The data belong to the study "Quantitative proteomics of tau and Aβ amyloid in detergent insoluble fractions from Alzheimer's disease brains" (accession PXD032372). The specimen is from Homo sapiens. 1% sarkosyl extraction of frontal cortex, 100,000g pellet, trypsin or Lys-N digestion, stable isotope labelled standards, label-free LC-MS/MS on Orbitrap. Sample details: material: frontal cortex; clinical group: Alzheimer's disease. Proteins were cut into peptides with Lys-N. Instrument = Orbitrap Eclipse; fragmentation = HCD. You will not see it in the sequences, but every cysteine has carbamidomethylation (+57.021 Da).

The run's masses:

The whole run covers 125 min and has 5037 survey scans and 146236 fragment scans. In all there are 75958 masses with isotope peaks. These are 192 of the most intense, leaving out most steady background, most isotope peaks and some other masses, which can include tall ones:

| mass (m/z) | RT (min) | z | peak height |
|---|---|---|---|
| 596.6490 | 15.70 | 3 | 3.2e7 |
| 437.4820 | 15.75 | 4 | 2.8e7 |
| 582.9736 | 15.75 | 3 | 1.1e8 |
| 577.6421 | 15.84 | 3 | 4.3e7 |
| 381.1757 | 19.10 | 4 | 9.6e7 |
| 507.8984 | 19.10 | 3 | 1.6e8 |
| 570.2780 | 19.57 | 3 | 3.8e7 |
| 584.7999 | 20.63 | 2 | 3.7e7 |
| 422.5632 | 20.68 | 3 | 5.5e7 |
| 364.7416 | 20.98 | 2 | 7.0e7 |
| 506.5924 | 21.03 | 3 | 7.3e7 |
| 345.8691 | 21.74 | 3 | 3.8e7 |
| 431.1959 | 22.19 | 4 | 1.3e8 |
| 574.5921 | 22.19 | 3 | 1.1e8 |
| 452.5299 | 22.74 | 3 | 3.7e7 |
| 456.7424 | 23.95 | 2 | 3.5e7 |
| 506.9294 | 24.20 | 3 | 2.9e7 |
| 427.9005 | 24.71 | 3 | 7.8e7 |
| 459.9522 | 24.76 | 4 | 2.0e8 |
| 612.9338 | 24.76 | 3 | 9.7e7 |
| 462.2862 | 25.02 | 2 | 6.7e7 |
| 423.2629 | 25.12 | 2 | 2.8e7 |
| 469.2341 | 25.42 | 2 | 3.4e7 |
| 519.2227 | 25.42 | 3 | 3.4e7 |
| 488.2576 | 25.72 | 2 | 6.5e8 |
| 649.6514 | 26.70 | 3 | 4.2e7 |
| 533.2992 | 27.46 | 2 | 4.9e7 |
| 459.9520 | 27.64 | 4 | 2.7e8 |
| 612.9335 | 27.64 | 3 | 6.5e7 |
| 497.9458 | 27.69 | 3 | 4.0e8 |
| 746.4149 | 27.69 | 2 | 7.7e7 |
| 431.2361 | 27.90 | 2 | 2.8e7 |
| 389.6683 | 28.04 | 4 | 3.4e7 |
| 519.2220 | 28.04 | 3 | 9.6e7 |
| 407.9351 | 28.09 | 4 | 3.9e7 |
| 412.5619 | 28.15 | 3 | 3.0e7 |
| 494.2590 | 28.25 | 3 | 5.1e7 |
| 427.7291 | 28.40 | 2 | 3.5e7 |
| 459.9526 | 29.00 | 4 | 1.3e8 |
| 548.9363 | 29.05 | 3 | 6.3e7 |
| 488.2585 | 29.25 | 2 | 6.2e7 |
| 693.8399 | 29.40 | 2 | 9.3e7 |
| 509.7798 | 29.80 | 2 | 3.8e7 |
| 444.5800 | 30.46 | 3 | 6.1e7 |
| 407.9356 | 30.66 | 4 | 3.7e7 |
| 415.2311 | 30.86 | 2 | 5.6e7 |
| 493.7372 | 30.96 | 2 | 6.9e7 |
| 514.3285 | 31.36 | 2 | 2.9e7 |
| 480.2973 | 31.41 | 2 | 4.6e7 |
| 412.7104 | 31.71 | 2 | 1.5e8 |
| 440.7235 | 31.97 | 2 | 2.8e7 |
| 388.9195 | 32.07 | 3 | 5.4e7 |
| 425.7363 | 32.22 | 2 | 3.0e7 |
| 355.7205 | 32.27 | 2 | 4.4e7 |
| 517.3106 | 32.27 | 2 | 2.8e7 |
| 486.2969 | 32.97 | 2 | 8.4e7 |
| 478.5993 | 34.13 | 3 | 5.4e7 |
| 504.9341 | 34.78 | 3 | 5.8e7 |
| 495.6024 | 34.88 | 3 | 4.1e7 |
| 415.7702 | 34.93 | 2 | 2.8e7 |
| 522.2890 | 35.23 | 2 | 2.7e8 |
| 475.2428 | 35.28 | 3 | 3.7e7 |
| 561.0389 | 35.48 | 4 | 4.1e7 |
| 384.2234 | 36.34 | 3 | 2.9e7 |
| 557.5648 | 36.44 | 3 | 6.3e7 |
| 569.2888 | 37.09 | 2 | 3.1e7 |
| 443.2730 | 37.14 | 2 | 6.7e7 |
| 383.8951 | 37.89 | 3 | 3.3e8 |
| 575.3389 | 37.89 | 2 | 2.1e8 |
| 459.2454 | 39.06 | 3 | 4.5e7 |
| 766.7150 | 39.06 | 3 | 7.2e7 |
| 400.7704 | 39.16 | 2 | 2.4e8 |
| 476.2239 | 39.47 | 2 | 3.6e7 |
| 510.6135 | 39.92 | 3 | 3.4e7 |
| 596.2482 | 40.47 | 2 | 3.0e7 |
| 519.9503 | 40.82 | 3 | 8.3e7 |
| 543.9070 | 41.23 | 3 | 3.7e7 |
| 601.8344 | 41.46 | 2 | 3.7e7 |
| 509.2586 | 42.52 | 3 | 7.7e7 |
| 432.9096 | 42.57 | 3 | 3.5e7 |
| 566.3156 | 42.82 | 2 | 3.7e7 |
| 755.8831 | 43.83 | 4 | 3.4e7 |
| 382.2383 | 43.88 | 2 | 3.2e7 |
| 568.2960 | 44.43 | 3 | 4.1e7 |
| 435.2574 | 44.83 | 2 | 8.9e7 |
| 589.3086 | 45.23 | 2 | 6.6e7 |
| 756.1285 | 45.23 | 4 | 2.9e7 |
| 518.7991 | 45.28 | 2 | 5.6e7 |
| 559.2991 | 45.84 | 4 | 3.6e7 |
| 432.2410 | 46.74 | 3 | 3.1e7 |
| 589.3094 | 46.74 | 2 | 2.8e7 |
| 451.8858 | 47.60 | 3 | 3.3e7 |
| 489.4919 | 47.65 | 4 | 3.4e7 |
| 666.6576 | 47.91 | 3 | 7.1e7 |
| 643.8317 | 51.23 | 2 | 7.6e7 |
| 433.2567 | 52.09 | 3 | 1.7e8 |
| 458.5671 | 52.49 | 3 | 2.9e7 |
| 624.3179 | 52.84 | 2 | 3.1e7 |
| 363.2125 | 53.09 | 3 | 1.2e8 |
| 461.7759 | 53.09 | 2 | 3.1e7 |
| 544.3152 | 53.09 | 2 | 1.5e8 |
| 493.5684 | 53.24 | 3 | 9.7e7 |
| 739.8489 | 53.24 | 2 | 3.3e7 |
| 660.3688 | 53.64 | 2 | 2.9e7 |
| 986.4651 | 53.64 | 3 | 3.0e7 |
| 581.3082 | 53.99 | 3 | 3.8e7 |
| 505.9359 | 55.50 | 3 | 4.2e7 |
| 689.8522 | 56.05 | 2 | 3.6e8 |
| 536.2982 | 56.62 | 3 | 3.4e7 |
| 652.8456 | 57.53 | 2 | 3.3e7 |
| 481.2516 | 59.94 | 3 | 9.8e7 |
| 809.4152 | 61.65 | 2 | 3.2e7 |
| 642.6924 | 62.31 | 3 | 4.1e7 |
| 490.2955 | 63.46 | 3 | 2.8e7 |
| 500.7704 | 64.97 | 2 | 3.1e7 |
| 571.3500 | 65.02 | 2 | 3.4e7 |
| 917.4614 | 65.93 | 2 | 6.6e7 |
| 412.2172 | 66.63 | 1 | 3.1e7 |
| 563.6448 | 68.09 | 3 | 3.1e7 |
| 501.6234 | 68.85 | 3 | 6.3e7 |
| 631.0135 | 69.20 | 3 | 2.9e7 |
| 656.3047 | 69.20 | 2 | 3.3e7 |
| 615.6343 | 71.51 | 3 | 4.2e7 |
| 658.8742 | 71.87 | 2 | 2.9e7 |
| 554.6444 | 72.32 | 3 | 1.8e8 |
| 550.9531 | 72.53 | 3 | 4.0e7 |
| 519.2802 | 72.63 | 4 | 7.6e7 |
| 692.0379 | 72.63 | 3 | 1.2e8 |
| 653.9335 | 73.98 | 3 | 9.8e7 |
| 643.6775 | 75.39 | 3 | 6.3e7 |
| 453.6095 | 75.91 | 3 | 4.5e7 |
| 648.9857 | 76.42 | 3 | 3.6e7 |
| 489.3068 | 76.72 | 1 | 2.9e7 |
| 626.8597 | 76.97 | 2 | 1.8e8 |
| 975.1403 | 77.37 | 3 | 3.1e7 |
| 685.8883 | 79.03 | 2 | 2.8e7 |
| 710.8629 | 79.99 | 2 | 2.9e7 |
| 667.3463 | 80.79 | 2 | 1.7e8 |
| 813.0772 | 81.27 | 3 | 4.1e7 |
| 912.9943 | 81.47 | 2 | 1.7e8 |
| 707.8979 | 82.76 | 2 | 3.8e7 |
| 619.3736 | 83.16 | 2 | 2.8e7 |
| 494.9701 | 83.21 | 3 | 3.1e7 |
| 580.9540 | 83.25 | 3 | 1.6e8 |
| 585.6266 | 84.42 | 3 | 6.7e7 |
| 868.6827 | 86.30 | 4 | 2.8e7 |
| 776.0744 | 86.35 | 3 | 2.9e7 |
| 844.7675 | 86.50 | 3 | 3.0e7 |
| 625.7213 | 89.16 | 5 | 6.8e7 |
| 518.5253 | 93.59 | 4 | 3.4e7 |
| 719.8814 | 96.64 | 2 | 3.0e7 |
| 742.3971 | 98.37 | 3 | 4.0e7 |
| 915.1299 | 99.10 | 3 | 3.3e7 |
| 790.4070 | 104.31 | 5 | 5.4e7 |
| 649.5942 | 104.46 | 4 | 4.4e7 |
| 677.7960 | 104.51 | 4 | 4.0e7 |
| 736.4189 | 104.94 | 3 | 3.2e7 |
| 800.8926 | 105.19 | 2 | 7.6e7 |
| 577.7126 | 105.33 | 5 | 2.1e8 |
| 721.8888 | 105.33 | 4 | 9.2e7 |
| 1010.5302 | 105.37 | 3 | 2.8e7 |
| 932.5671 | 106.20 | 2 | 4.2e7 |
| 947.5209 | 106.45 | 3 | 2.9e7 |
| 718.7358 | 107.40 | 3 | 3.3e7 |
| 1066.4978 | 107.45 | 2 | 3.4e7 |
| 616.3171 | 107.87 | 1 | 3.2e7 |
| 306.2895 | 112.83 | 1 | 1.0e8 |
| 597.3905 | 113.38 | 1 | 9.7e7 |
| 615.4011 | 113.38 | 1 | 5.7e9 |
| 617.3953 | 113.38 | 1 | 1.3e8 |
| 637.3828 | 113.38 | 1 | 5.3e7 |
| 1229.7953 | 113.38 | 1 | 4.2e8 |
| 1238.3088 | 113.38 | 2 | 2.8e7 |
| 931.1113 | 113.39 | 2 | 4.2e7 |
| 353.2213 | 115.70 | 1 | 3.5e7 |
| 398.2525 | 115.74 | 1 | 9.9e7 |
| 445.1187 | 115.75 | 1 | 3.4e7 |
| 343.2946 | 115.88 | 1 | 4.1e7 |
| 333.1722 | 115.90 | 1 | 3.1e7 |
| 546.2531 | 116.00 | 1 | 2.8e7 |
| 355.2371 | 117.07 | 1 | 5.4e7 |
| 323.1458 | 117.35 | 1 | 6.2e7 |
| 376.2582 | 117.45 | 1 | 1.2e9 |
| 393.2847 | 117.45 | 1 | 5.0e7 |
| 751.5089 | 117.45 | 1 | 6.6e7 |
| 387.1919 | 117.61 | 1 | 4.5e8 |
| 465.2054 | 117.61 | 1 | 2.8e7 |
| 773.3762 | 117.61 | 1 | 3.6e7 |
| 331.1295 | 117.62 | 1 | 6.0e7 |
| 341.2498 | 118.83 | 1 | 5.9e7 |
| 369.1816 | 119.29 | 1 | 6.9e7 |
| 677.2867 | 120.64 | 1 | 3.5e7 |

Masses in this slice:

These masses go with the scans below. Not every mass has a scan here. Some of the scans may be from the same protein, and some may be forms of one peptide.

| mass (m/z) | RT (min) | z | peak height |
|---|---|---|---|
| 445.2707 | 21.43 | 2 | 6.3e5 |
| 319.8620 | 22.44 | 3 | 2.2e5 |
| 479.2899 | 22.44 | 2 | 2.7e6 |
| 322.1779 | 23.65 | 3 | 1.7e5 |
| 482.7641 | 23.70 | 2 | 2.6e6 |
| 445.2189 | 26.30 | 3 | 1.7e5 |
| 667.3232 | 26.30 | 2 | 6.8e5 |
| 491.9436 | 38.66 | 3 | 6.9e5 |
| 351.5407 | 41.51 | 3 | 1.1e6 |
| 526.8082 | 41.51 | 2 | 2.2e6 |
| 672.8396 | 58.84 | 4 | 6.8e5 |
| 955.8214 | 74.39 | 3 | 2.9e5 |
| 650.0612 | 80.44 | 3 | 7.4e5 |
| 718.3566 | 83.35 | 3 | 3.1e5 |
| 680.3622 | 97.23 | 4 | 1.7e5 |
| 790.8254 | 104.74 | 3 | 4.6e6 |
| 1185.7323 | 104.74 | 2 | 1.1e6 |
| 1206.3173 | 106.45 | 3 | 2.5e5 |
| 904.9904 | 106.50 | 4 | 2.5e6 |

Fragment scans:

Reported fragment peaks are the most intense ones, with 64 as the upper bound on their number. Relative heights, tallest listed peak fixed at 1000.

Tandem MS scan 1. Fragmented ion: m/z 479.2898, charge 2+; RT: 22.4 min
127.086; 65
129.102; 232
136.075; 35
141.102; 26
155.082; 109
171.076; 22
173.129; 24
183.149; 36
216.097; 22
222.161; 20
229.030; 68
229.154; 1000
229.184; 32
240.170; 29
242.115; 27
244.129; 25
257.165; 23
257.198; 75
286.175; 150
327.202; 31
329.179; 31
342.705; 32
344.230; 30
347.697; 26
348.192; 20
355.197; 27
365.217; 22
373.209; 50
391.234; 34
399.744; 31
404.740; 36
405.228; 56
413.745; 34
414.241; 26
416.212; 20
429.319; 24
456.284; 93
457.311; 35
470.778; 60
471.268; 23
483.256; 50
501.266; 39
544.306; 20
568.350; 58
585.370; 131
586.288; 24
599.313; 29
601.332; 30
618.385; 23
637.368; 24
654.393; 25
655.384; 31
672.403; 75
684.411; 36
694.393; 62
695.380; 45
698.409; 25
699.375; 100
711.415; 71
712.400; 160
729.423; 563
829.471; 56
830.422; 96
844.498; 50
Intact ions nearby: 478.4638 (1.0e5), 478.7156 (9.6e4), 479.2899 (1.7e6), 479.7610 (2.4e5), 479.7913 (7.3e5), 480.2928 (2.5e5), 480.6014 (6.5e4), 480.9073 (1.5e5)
Ion assignments:
229.154,y2
286.175,y3
373.209,y4
501.266,y5
829.471,y8
257.198,b2
344.230,b3
457.311,b4
585.370,b5
672.403,b6
729.423,b7
365.217,b7^2
413.745,b8^2
355.197,y4-H2O
483.256,y5-H2O
240.170,b2-NH3
327.202,b3-NH3
568.350,b5-NH3
654.393,b6-H2O
655.384,b6-NH3
711.415,b7-H2O
712.400,b7-NH3
404.740,b8-H2O^2
405.228,b8-NH3^2
429.319,a4
470.778,precursor-NH3^2
127.086,int GP-CO
155.082,int GP
216.097,int QS
242.115,int SGP
329.179,int SIQ
416.212,int SIQS
Best match: KKSIQSGPL
Estimated probability: 0.99
Protein: MICOS complex subunit MIC60 (IMMT, Q16891)

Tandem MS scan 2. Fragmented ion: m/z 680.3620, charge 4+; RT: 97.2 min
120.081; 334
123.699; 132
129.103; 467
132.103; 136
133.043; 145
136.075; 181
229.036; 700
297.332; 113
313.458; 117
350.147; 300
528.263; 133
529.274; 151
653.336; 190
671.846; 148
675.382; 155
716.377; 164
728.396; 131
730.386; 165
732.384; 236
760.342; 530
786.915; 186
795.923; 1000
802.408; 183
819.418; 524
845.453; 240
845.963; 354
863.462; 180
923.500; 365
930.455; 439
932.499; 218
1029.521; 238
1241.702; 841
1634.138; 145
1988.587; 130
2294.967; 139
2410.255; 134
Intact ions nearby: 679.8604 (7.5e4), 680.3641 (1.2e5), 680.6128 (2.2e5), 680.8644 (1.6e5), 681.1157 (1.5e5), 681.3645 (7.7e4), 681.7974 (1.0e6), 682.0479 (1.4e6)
Ion assignments:
132.103,y1
732.384,y7
819.418,y8
932.499,y9
1241.702,y12
795.923,y15^2
845.453,y16^2
923.500,y18^2
529.274,b4
760.342,b6
930.455,b8
1029.521,b9
786.915,y15-H2O^2
350.147,int PDH
133.043,immonium C(cam)
Best match: KDWVCALGVVPDHPVLLSGCRGGIL
Estimated probability: 0.90
Protein: Kinesin-like protein KIF21A (KIF21A, Q7Z4S6)

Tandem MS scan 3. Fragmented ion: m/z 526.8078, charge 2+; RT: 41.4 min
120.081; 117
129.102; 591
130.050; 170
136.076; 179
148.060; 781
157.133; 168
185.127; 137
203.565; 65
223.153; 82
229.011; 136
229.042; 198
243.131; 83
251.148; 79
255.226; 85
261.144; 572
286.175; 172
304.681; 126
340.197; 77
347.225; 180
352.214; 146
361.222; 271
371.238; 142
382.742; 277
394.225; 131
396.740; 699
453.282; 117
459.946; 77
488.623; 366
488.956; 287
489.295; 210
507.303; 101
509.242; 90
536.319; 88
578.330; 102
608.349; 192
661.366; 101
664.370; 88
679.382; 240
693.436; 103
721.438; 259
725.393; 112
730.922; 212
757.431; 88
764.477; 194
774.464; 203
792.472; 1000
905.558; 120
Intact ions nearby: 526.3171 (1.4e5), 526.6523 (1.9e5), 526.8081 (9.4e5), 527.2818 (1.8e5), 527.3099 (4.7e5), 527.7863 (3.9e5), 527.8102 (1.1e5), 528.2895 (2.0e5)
Ion assignments:
148.060,y1
261.144,y2
394.225,b3
507.303,b4
608.349,b5
304.681,b5^2
721.438,b6
361.222,b6^2
792.472,b7
396.740,b7^2
905.558,b8
453.282,b8^2
130.050,y1-H2O
243.131,y2-H2O
489.295,b4-H2O
352.214,b6-H2O^2
774.464,b7-H2O
764.477,a7
157.133,int LA-CO
185.127,int LA
223.153,int HI-CO
251.148,int HI
286.175,int TLA
Best match: KQHITLALE
Estimated probability: 0.99
Protein: MICOS complex subunit MIC60 (IMMT, Q16891)

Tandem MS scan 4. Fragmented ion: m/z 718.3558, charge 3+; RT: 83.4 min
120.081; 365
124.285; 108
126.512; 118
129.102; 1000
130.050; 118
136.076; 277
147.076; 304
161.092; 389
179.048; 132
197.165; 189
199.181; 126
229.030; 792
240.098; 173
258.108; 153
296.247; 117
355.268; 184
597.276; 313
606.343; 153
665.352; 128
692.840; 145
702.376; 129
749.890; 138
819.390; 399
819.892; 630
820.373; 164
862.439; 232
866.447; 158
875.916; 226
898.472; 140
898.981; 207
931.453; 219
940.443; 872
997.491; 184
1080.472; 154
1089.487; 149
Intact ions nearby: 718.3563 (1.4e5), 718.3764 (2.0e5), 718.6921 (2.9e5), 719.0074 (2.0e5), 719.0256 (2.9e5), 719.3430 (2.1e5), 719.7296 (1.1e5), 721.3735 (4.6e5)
Ion assignments:
161.092,y2
355.268,b3
819.390,b14^2
875.916,b15^2
940.443,b16^2
931.453,b16-H2O^2
136.076,immonium Y
819.892,b14^2 iso1
Best match: KLLSYASYCIEHGDLELAA
Estimated probability: 0.90
Protein: MICOS complex subunit MIC60 (IMMT, Q16891)

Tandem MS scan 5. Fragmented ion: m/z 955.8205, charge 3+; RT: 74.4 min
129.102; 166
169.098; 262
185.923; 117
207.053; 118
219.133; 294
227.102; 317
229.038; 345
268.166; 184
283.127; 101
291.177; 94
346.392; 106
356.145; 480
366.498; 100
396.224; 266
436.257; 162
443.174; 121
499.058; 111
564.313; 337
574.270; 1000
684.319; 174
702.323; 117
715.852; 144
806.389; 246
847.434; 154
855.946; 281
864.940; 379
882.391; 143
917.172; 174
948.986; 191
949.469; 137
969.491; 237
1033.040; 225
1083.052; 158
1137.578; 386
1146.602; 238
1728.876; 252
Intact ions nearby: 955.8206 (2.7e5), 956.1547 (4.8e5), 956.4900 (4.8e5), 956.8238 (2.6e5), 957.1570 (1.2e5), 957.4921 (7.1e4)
Ion assignments:
219.133,y2
574.270,y5
702.323,y6
969.491,y9
1137.578,y11
1728.876,b18
864.940,b18^2
948.986,b20^2
1033.040,b22^2
1146.602,b24^2
684.319,y6-H2O
855.946,b18-H2O^2
169.098,int PA
227.102,int PE
268.166,int VPA
356.145,int PEE
396.224,int PAVQ
436.257,int PAPAV
443.174,int PEES
564.313,int PAPAVQ
Best match: KQKGDTPASATAGDTLSVPAPAVQPEESL
Estimated probability: 0.60
Also possible: none of these, 0.40
Protein: a variant or close relative of MICOS complex subunit MIC60 (IMMT, Q16891), if the peptide is right

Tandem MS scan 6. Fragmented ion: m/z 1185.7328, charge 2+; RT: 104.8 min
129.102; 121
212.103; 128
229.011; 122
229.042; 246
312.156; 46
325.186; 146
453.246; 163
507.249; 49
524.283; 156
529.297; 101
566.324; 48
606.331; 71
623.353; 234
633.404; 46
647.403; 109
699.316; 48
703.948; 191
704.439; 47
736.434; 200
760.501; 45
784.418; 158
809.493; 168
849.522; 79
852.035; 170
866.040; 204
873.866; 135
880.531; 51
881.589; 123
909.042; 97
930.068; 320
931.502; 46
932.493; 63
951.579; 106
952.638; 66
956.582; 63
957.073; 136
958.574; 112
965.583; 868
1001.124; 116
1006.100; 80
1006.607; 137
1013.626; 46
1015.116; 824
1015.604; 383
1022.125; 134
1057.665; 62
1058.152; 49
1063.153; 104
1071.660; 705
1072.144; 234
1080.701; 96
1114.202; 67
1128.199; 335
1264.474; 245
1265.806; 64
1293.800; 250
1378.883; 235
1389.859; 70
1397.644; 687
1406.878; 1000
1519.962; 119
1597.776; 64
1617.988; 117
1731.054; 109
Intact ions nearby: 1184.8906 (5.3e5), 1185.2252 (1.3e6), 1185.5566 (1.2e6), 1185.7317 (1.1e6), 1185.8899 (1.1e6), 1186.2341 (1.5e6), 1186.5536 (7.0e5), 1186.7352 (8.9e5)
Ion assignments:
881.589,b8
952.638,b9
1080.701,b10
1293.800,b13
647.403,b13^2
1406.878,b14
703.948,b14^2
1617.988,b16
809.493,b16^2
1731.054,b17
866.040,b17^2
930.068,b18^2
965.583,b19^2
1015.116,b20^2
1071.660,b21^2
1128.199,b22^2
1389.859,b14-NH3
956.582,b19-H2O^2
957.073,b19-NH3^2
1006.100,b20-H2O^2
1006.607,b20-NH3^2
1063.153,b21-NH3^2
1265.806,a13
1378.883,a14
212.103,int PN
325.186,int LPN
453.246,int PNIQ
524.283,int PNIQA
623.353,int PNIQAV
Best match: KLLGRVTIAQGGVLPNIQAVLLP
Estimated probability: 0.99
Protein: Histone H2A type 1-B/E (H2AC4, P04908) (or a close relative)

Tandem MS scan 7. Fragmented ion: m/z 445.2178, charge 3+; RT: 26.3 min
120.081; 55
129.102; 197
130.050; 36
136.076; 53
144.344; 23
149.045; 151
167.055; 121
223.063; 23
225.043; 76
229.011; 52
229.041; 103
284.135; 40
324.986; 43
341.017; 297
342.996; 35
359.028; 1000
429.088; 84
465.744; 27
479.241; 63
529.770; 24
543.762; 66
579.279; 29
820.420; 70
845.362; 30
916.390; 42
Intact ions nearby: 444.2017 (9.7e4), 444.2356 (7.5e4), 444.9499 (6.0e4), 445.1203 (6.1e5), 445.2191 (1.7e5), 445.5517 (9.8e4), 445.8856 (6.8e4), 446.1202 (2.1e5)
Ion assignments:
820.420,b7
479.241,b8^2
543.762,b9^2
579.279,b10^2
120.081,immonium F
Best match: KLSSEQFHEAAS
Estimated probability: 0.90
Protein: MICOS complex subunit MIC25 (CHCHD6, Q9BRQ6)

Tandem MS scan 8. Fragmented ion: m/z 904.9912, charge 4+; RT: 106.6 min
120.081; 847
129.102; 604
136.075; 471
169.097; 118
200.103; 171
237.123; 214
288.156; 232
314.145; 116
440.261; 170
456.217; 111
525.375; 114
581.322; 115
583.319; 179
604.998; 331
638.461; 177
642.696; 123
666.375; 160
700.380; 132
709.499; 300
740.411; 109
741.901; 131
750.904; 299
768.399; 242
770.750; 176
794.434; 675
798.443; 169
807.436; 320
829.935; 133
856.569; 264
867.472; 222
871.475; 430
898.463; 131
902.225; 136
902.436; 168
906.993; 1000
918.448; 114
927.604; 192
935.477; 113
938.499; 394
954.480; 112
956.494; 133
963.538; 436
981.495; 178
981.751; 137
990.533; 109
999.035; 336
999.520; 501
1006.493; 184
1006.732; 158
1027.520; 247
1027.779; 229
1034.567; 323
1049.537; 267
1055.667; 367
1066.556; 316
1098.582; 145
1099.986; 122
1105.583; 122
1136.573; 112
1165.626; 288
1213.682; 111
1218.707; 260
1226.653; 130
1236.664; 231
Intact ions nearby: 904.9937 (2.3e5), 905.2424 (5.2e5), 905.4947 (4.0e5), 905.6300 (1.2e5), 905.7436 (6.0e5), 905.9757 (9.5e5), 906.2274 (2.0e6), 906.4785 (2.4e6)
Ion assignments:
583.319,y5
768.399,y7
867.472,y8
938.499,y9
1066.556,y10
1165.626,y11
1236.664,y12
700.380,b13^2
750.904,b14^2
807.436,b15^2
871.475,b16^2
581.322,b16^3
906.993,b17^2
604.998,b17^3
963.538,b18^2
642.696,b18^3
666.375,b19^3
1034.567,b20^2
1098.582,b21^2
770.750,b22^3
794.434,b23^3
1226.653,b24^2
1049.537,y10-NH3
741.901,b14-H2O^2
798.443,b15-H2O^2
990.533,b19-NH3^2
200.103,int QA
288.156,int SVT
314.145,int AQN
Best match: KSLEDALRQTASVTLQAIAAQNAAVQAVNAHSNIL
Estimated probability: 0.99
Protein: MICOS complex subunit MIC60 (IMMT, Q16891)
Likely co-fragmented peptide: KALVLIAFAQYLQQCPFEDHVKLVNEVTEFA, charge 4, m/z 905.97; its peaks: y2 237.123, b5 525.375, b6 638.461, b7 709.499, b8 856.569, b9 927.604, b10 1055.667

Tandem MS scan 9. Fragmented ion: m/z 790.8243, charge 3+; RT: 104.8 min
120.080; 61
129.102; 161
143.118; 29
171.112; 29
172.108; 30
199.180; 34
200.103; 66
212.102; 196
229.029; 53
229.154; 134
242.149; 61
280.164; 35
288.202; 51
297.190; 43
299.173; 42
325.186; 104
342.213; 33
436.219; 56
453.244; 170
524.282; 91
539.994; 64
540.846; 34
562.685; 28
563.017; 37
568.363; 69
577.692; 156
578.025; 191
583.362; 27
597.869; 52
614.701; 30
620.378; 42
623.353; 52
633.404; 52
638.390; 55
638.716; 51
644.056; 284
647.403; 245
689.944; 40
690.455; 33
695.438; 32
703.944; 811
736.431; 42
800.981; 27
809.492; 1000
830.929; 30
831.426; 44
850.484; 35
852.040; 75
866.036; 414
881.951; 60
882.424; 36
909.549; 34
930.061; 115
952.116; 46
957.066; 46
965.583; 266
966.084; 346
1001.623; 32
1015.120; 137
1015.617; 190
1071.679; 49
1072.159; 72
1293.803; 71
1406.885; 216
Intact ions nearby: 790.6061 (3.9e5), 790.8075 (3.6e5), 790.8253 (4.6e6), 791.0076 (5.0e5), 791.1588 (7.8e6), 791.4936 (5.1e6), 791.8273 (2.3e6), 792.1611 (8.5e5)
The same neutral mass as scan 6, at another charge and at about the same time. Recurring here: scan 6's b13^2, b14, b14^2, b16^2, b17^2, b18^2, b19^2 and b20^2.
Ion assignments:
229.154,y2
540.846,b10^2
597.869,b12^2
1293.803,b13
647.403,b13^2
1406.885,b14
703.944,b14^2
809.492,b16^2
866.036,b17^2
930.061,b18^2
965.583,b19^2
1015.120,b20^2
695.438,b14-NH3^2
800.981,b16-NH3^2
957.066,b19-NH3^2
143.118,int LG-CO
171.112,int LG
172.108,int AQ-CO
200.103,int AQ
212.102,int PN
242.149,int IQ
299.173,int QAV
325.186,int LPN
453.244,int PNIQ
524.282,int PNIQA
623.353,int PNIQAV
966.084,b19^2 iso1
1015.617,b20^2 iso1
Best match: KLLGRVTIAQGGVLPNIQAVLLP
Estimated probability: 0.90
Protein: Histone H2A type 1-B/E (H2AC4, P04908) (or a close relative)

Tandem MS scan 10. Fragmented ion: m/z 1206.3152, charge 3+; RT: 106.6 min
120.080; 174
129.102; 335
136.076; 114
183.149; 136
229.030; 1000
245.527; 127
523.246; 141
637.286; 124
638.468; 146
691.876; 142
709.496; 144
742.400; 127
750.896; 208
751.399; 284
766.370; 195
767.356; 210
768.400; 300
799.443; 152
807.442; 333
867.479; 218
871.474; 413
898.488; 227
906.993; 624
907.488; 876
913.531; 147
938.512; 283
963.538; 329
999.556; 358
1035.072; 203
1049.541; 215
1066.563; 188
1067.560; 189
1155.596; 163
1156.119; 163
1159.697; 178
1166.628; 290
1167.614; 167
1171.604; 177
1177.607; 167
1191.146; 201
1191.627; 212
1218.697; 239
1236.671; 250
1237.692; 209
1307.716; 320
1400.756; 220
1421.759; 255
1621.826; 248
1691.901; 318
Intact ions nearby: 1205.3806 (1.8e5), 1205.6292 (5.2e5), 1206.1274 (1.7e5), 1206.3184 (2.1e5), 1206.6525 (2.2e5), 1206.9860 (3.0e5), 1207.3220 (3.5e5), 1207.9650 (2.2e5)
The same neutral mass as scan 8, at another charge and at about the same time. Shared peaks include that scan's b16^2, b17^2, b18^2, y7, y8, y9, y10 and y12.
Ion assignments:
768.400,y7
867.479,y8
938.512,y9
1066.563,y10
1236.671,y12
1307.716,y13
1421.759,y14
1691.901,y17
750.896,b14^2
807.442,b15^2
871.474,b16^2
906.993,b17^2
963.538,b18^2
1191.146,b23^2
1049.541,y10-NH3
691.876,b13-NH3^2
742.400,b14-NH3^2
898.488,b17-NH3^2
751.399,b14^2 iso1
907.488,b17^2 iso1
1067.560,y10 iso1
Best match: KSLEDALRQTASVTLQAIAAQNAAVQAVNAHSNIL
Estimated probability: 0.90
Protein: MICOS complex subunit MIC60 (IMMT, Q16891)

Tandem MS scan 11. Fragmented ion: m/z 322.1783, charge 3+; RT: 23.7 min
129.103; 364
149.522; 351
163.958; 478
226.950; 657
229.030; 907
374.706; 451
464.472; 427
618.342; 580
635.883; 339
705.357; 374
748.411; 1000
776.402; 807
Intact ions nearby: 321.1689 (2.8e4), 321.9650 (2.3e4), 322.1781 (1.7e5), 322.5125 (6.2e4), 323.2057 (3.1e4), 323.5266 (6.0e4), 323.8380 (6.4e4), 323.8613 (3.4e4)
Ion assignments:
618.342,b5
705.357,b6
776.402,b7
748.411,a7
Best match: KRAFDSAVA
Estimated probability: 0.90
Protein: MICOS complex subunit MIC60 (IMMT, Q16891)

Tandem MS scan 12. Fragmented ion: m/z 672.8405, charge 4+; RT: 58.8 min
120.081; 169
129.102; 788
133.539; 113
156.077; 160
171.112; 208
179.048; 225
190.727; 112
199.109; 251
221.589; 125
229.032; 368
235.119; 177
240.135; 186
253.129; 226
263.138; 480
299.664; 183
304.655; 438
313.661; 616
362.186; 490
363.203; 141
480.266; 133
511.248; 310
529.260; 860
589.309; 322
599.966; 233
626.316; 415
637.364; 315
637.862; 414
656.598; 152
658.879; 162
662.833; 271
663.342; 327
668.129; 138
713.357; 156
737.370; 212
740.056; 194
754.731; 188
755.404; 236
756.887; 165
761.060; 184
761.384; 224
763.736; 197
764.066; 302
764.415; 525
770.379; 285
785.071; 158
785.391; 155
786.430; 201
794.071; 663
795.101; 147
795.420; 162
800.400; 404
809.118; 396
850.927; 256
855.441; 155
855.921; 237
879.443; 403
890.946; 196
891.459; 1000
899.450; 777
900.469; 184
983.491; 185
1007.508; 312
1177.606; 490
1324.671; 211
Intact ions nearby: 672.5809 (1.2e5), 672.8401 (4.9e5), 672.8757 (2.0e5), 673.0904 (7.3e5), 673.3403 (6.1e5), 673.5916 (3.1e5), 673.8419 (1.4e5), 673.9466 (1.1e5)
Ion assignments:
156.077,y1
253.129,y2
480.266,y4
764.415,y7
879.443,y8
1007.508,y9
1177.606,y11
589.309,y11^2
1324.671,y12
662.833,y12^2
713.357,y13^2
756.887,y14^2
800.400,y15^2
850.927,y16^2
899.450,y17^2
599.966,y17^3
983.491,y19^2
529.260,b5
626.316,b6
313.661,b6^2
362.186,b7^2
891.459,b9
235.119,y2-H2O
890.946,y17-NH3^2
240.135,b2-H2O
511.248,b5-H2O
304.655,b6-H2O^2
171.112,int GL
199.109,int PT
363.203,int PPPA
120.081,immonium F
Best match: KEPSSPPPAPTSSTFGLQDGNLRAPH
Estimated probability: 0.99
Protein: MICOS complex subunit MIC25 (CHCHD6, Q9BRQ6)

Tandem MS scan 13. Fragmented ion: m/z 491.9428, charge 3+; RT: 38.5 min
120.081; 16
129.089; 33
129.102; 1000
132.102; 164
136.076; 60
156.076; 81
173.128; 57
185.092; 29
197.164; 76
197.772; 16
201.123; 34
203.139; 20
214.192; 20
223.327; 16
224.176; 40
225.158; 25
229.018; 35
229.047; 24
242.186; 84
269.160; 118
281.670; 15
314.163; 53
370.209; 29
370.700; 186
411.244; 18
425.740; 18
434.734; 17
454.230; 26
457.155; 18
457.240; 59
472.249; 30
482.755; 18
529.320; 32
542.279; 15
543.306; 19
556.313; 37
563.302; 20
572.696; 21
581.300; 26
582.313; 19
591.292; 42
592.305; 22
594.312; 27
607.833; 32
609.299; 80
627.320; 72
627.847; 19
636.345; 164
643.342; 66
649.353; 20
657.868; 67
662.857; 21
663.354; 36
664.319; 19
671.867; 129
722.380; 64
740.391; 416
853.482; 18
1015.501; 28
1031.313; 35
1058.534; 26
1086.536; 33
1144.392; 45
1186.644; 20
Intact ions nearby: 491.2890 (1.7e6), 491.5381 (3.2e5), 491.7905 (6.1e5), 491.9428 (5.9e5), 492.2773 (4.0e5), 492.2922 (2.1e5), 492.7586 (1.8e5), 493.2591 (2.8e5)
Ion assignments:
132.102,y1
203.139,y2
129.102,b2^2
543.306,b9^2
607.833,b10^2
636.345,b11^2
671.867,b12^2
662.857,b12-H2O^2
663.354,b12-NH3^2
542.279,int AQWR
Best match: KKSAQWRTVEGAL
Estimated probability: 0.90
Protein: MICOS complex subunit MIC60 (IMMT, Q16891)
Likely co-fragmented peptide: KIPSVSTHI, charge 2, m/z 491.29; its peaks: b2 242.186, y2 269.160, y3 370.209, y4 457.240, y6 643.342, y7 740.391, y8 853.482

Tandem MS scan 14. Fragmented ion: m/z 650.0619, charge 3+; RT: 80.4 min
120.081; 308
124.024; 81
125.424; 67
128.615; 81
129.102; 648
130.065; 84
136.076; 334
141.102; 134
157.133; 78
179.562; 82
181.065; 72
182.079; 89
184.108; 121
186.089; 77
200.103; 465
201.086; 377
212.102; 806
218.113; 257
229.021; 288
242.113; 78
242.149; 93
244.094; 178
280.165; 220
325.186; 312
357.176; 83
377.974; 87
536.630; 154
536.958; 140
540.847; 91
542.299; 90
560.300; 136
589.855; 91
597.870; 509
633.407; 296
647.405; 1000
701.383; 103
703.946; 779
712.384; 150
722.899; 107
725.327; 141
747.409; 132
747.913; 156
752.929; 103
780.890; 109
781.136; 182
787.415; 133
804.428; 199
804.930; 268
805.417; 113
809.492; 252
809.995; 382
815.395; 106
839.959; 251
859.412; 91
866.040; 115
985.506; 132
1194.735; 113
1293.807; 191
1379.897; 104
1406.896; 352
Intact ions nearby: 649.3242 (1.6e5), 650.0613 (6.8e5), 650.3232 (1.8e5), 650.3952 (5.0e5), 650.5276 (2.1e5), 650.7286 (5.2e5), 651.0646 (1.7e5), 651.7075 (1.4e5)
Against scan 6, this peptide measures about 422.29 Da lighter. Recurring here: that scan's b13, b13^2, b14, b14^2, b16^2 and b17^2.
Ion assignments:
218.113,y2
542.299,y5
540.847,b10^2
1194.735,b12
597.870,b12^2
1293.807,b13
647.405,b13^2
1406.896,b14
703.946,b14^2
809.492,b16^2
866.040,b17^2
200.103,y2-H2O
201.086,y2-NH3
325.186,int LPN
809.995,b16^2 iso1
Best match: KLLGRVTIAQGGVLPNIQA
Estimated probability: 0.90
Protein: Histone H2A type 1-B/E (H2AC4, P04908) (or a close relative)

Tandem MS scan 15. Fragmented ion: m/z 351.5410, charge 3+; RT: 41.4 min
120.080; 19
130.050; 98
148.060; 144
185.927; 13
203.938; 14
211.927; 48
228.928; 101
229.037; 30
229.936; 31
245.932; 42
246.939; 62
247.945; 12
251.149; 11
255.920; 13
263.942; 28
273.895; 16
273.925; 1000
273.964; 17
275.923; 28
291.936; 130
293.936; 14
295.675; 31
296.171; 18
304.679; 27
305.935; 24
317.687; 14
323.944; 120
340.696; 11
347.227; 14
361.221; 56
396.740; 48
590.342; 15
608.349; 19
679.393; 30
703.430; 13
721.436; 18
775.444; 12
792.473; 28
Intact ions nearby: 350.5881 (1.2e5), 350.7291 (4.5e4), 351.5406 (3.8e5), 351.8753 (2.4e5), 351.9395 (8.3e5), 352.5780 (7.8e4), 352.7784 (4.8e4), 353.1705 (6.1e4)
The same neutral mass as scan 3, at another charge and at about the same time. Shared peaks include scan 3's b5, b5^2, b6, b6^2, b7, b7^2 and y1.
Ion assignments:
148.060,y1
608.349,b5
304.679,b5^2
721.436,b6
361.221,b6^2
792.473,b7
396.740,b7^2
130.050,y1-H2O
120.080,b2-H2O^2
590.342,b5-H2O
295.675,b5-H2O^2
703.430,b6-H2O
775.444,b7-NH3
Best match: KQHITLALE
Estimated probability: 0.99
Protein: MICOS complex subunit MIC60 (IMMT, Q16891)

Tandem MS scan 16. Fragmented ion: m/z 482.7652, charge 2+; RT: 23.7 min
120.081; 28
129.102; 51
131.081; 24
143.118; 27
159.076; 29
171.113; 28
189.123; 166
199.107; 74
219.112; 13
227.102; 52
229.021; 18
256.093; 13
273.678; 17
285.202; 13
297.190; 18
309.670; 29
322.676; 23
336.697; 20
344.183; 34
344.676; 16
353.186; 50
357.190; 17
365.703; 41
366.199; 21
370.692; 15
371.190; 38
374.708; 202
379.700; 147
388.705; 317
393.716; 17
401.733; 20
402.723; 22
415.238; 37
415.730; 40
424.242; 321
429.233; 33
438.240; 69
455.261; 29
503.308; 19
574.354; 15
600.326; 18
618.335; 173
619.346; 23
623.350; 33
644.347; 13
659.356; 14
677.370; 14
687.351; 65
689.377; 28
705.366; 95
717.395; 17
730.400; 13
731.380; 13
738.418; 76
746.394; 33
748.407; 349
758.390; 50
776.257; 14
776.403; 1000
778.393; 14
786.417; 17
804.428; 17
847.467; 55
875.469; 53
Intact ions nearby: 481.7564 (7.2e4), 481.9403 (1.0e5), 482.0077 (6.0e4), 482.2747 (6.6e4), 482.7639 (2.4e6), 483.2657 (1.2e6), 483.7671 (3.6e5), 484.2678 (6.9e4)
Same neutral mass as scan 11, at another charge and at about the same time. Shared peaks include that scan's b5, b6 and b7.
Ion assignments:
189.123,y2
285.202,b2
503.308,b4
618.335,b5
309.670,b5^2
705.366,b6
353.186,b6^2
776.403,b7
388.705,b7^2
875.469,b8
438.240,b8^2
171.113,y2-H2O
600.326,b5-H2O
687.351,b6-H2O
344.183,b6-H2O^2
344.676,b6-NH3^2
758.390,b7-H2O
379.700,b7-H2O^2
429.233,b8-H2O^2
677.370,a6
748.407,a7
131.081,int SA-CO
159.076,int SA
219.112,int AF
120.081,immonium F
Best match: KRAFDSAVA
Estimated probability: 0.99
Protein: MICOS complex subunit MIC60 (IMMT, Q16891)

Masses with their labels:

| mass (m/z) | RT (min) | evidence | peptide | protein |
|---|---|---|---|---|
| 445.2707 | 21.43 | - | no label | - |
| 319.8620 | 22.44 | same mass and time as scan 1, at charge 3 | KKSIQSGPL | IMMT |
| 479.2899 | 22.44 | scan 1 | KKSIQSGPL | IMMT |
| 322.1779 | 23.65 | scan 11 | KRAFDSAVA | IMMT |
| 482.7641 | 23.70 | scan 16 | KRAFDSAVA | IMMT |
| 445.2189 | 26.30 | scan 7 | KLSSEQFHEAAS | CHCHD6 |
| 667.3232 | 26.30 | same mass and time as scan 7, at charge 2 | KLSSEQFHEAAS | CHCHD6 |
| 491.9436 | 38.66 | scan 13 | KKSAQWRTVEGAL | IMMT |
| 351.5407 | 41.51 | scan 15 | KQHITLALE | IMMT |
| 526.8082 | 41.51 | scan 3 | KQHITLALE | IMMT |
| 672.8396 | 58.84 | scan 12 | KEPSSPPPAPTSSTFGLQDGNLRAPH | CHCHD6 |
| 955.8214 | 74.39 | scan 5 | KQKGDTPASATAGDTLSVPAPAVQPEESL (uncertain) | a variant or close relative of IMMT, if the peptide is right |
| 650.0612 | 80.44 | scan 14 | KLLGRVTIAQGGVLPNIQA | H2AC4 (or a close relative) |
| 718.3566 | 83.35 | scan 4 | KLLSYASYCIEHGDLELAA | IMMT |
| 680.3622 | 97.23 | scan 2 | KDWVCALGVVPDHPVLLSGCRGGIL | KIF21A |
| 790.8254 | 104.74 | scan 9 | KLLGRVTIAQGGVLPNIQAVLLP | H2AC4 (or a close relative) |
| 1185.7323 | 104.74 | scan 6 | KLLGRVTIAQGGVLPNIQAVLLP | H2AC4 (or a close relative) |
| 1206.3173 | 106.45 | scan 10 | KSLEDALRQTASVTLQAIAAQNAAVQAVNAHSNIL | IMMT |
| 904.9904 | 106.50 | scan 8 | KSLEDALRQTASVTLQAIAAQNAAVQAVNAHSNIL | IMMT |

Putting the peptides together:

- Scans 1, 3, 4, 8, 10, 11, 13, 15 and 16: 6 peptides of MICOS complex subunit MIC60 (IMMT, Q16891). These scans cover residues 101-109, 222-256, 269-281, 427-435, 442-450 and 689-707 of its 758 residues. Scan 5 may belong here too.
- Scans 6, 9 and 14: 2 peptides of Histone H2A type 1-B/E (H2AC4, P04908). These scans cover residues 96-118 of its 130 residues. Each could also come from a close relative.
- Scans 7 and 12: 2 peptides of MICOS complex subunit MIC25 (CHCHD6, Q9BRQ6). These scans cover residues 39-64 and 171-182 of its 235 residues.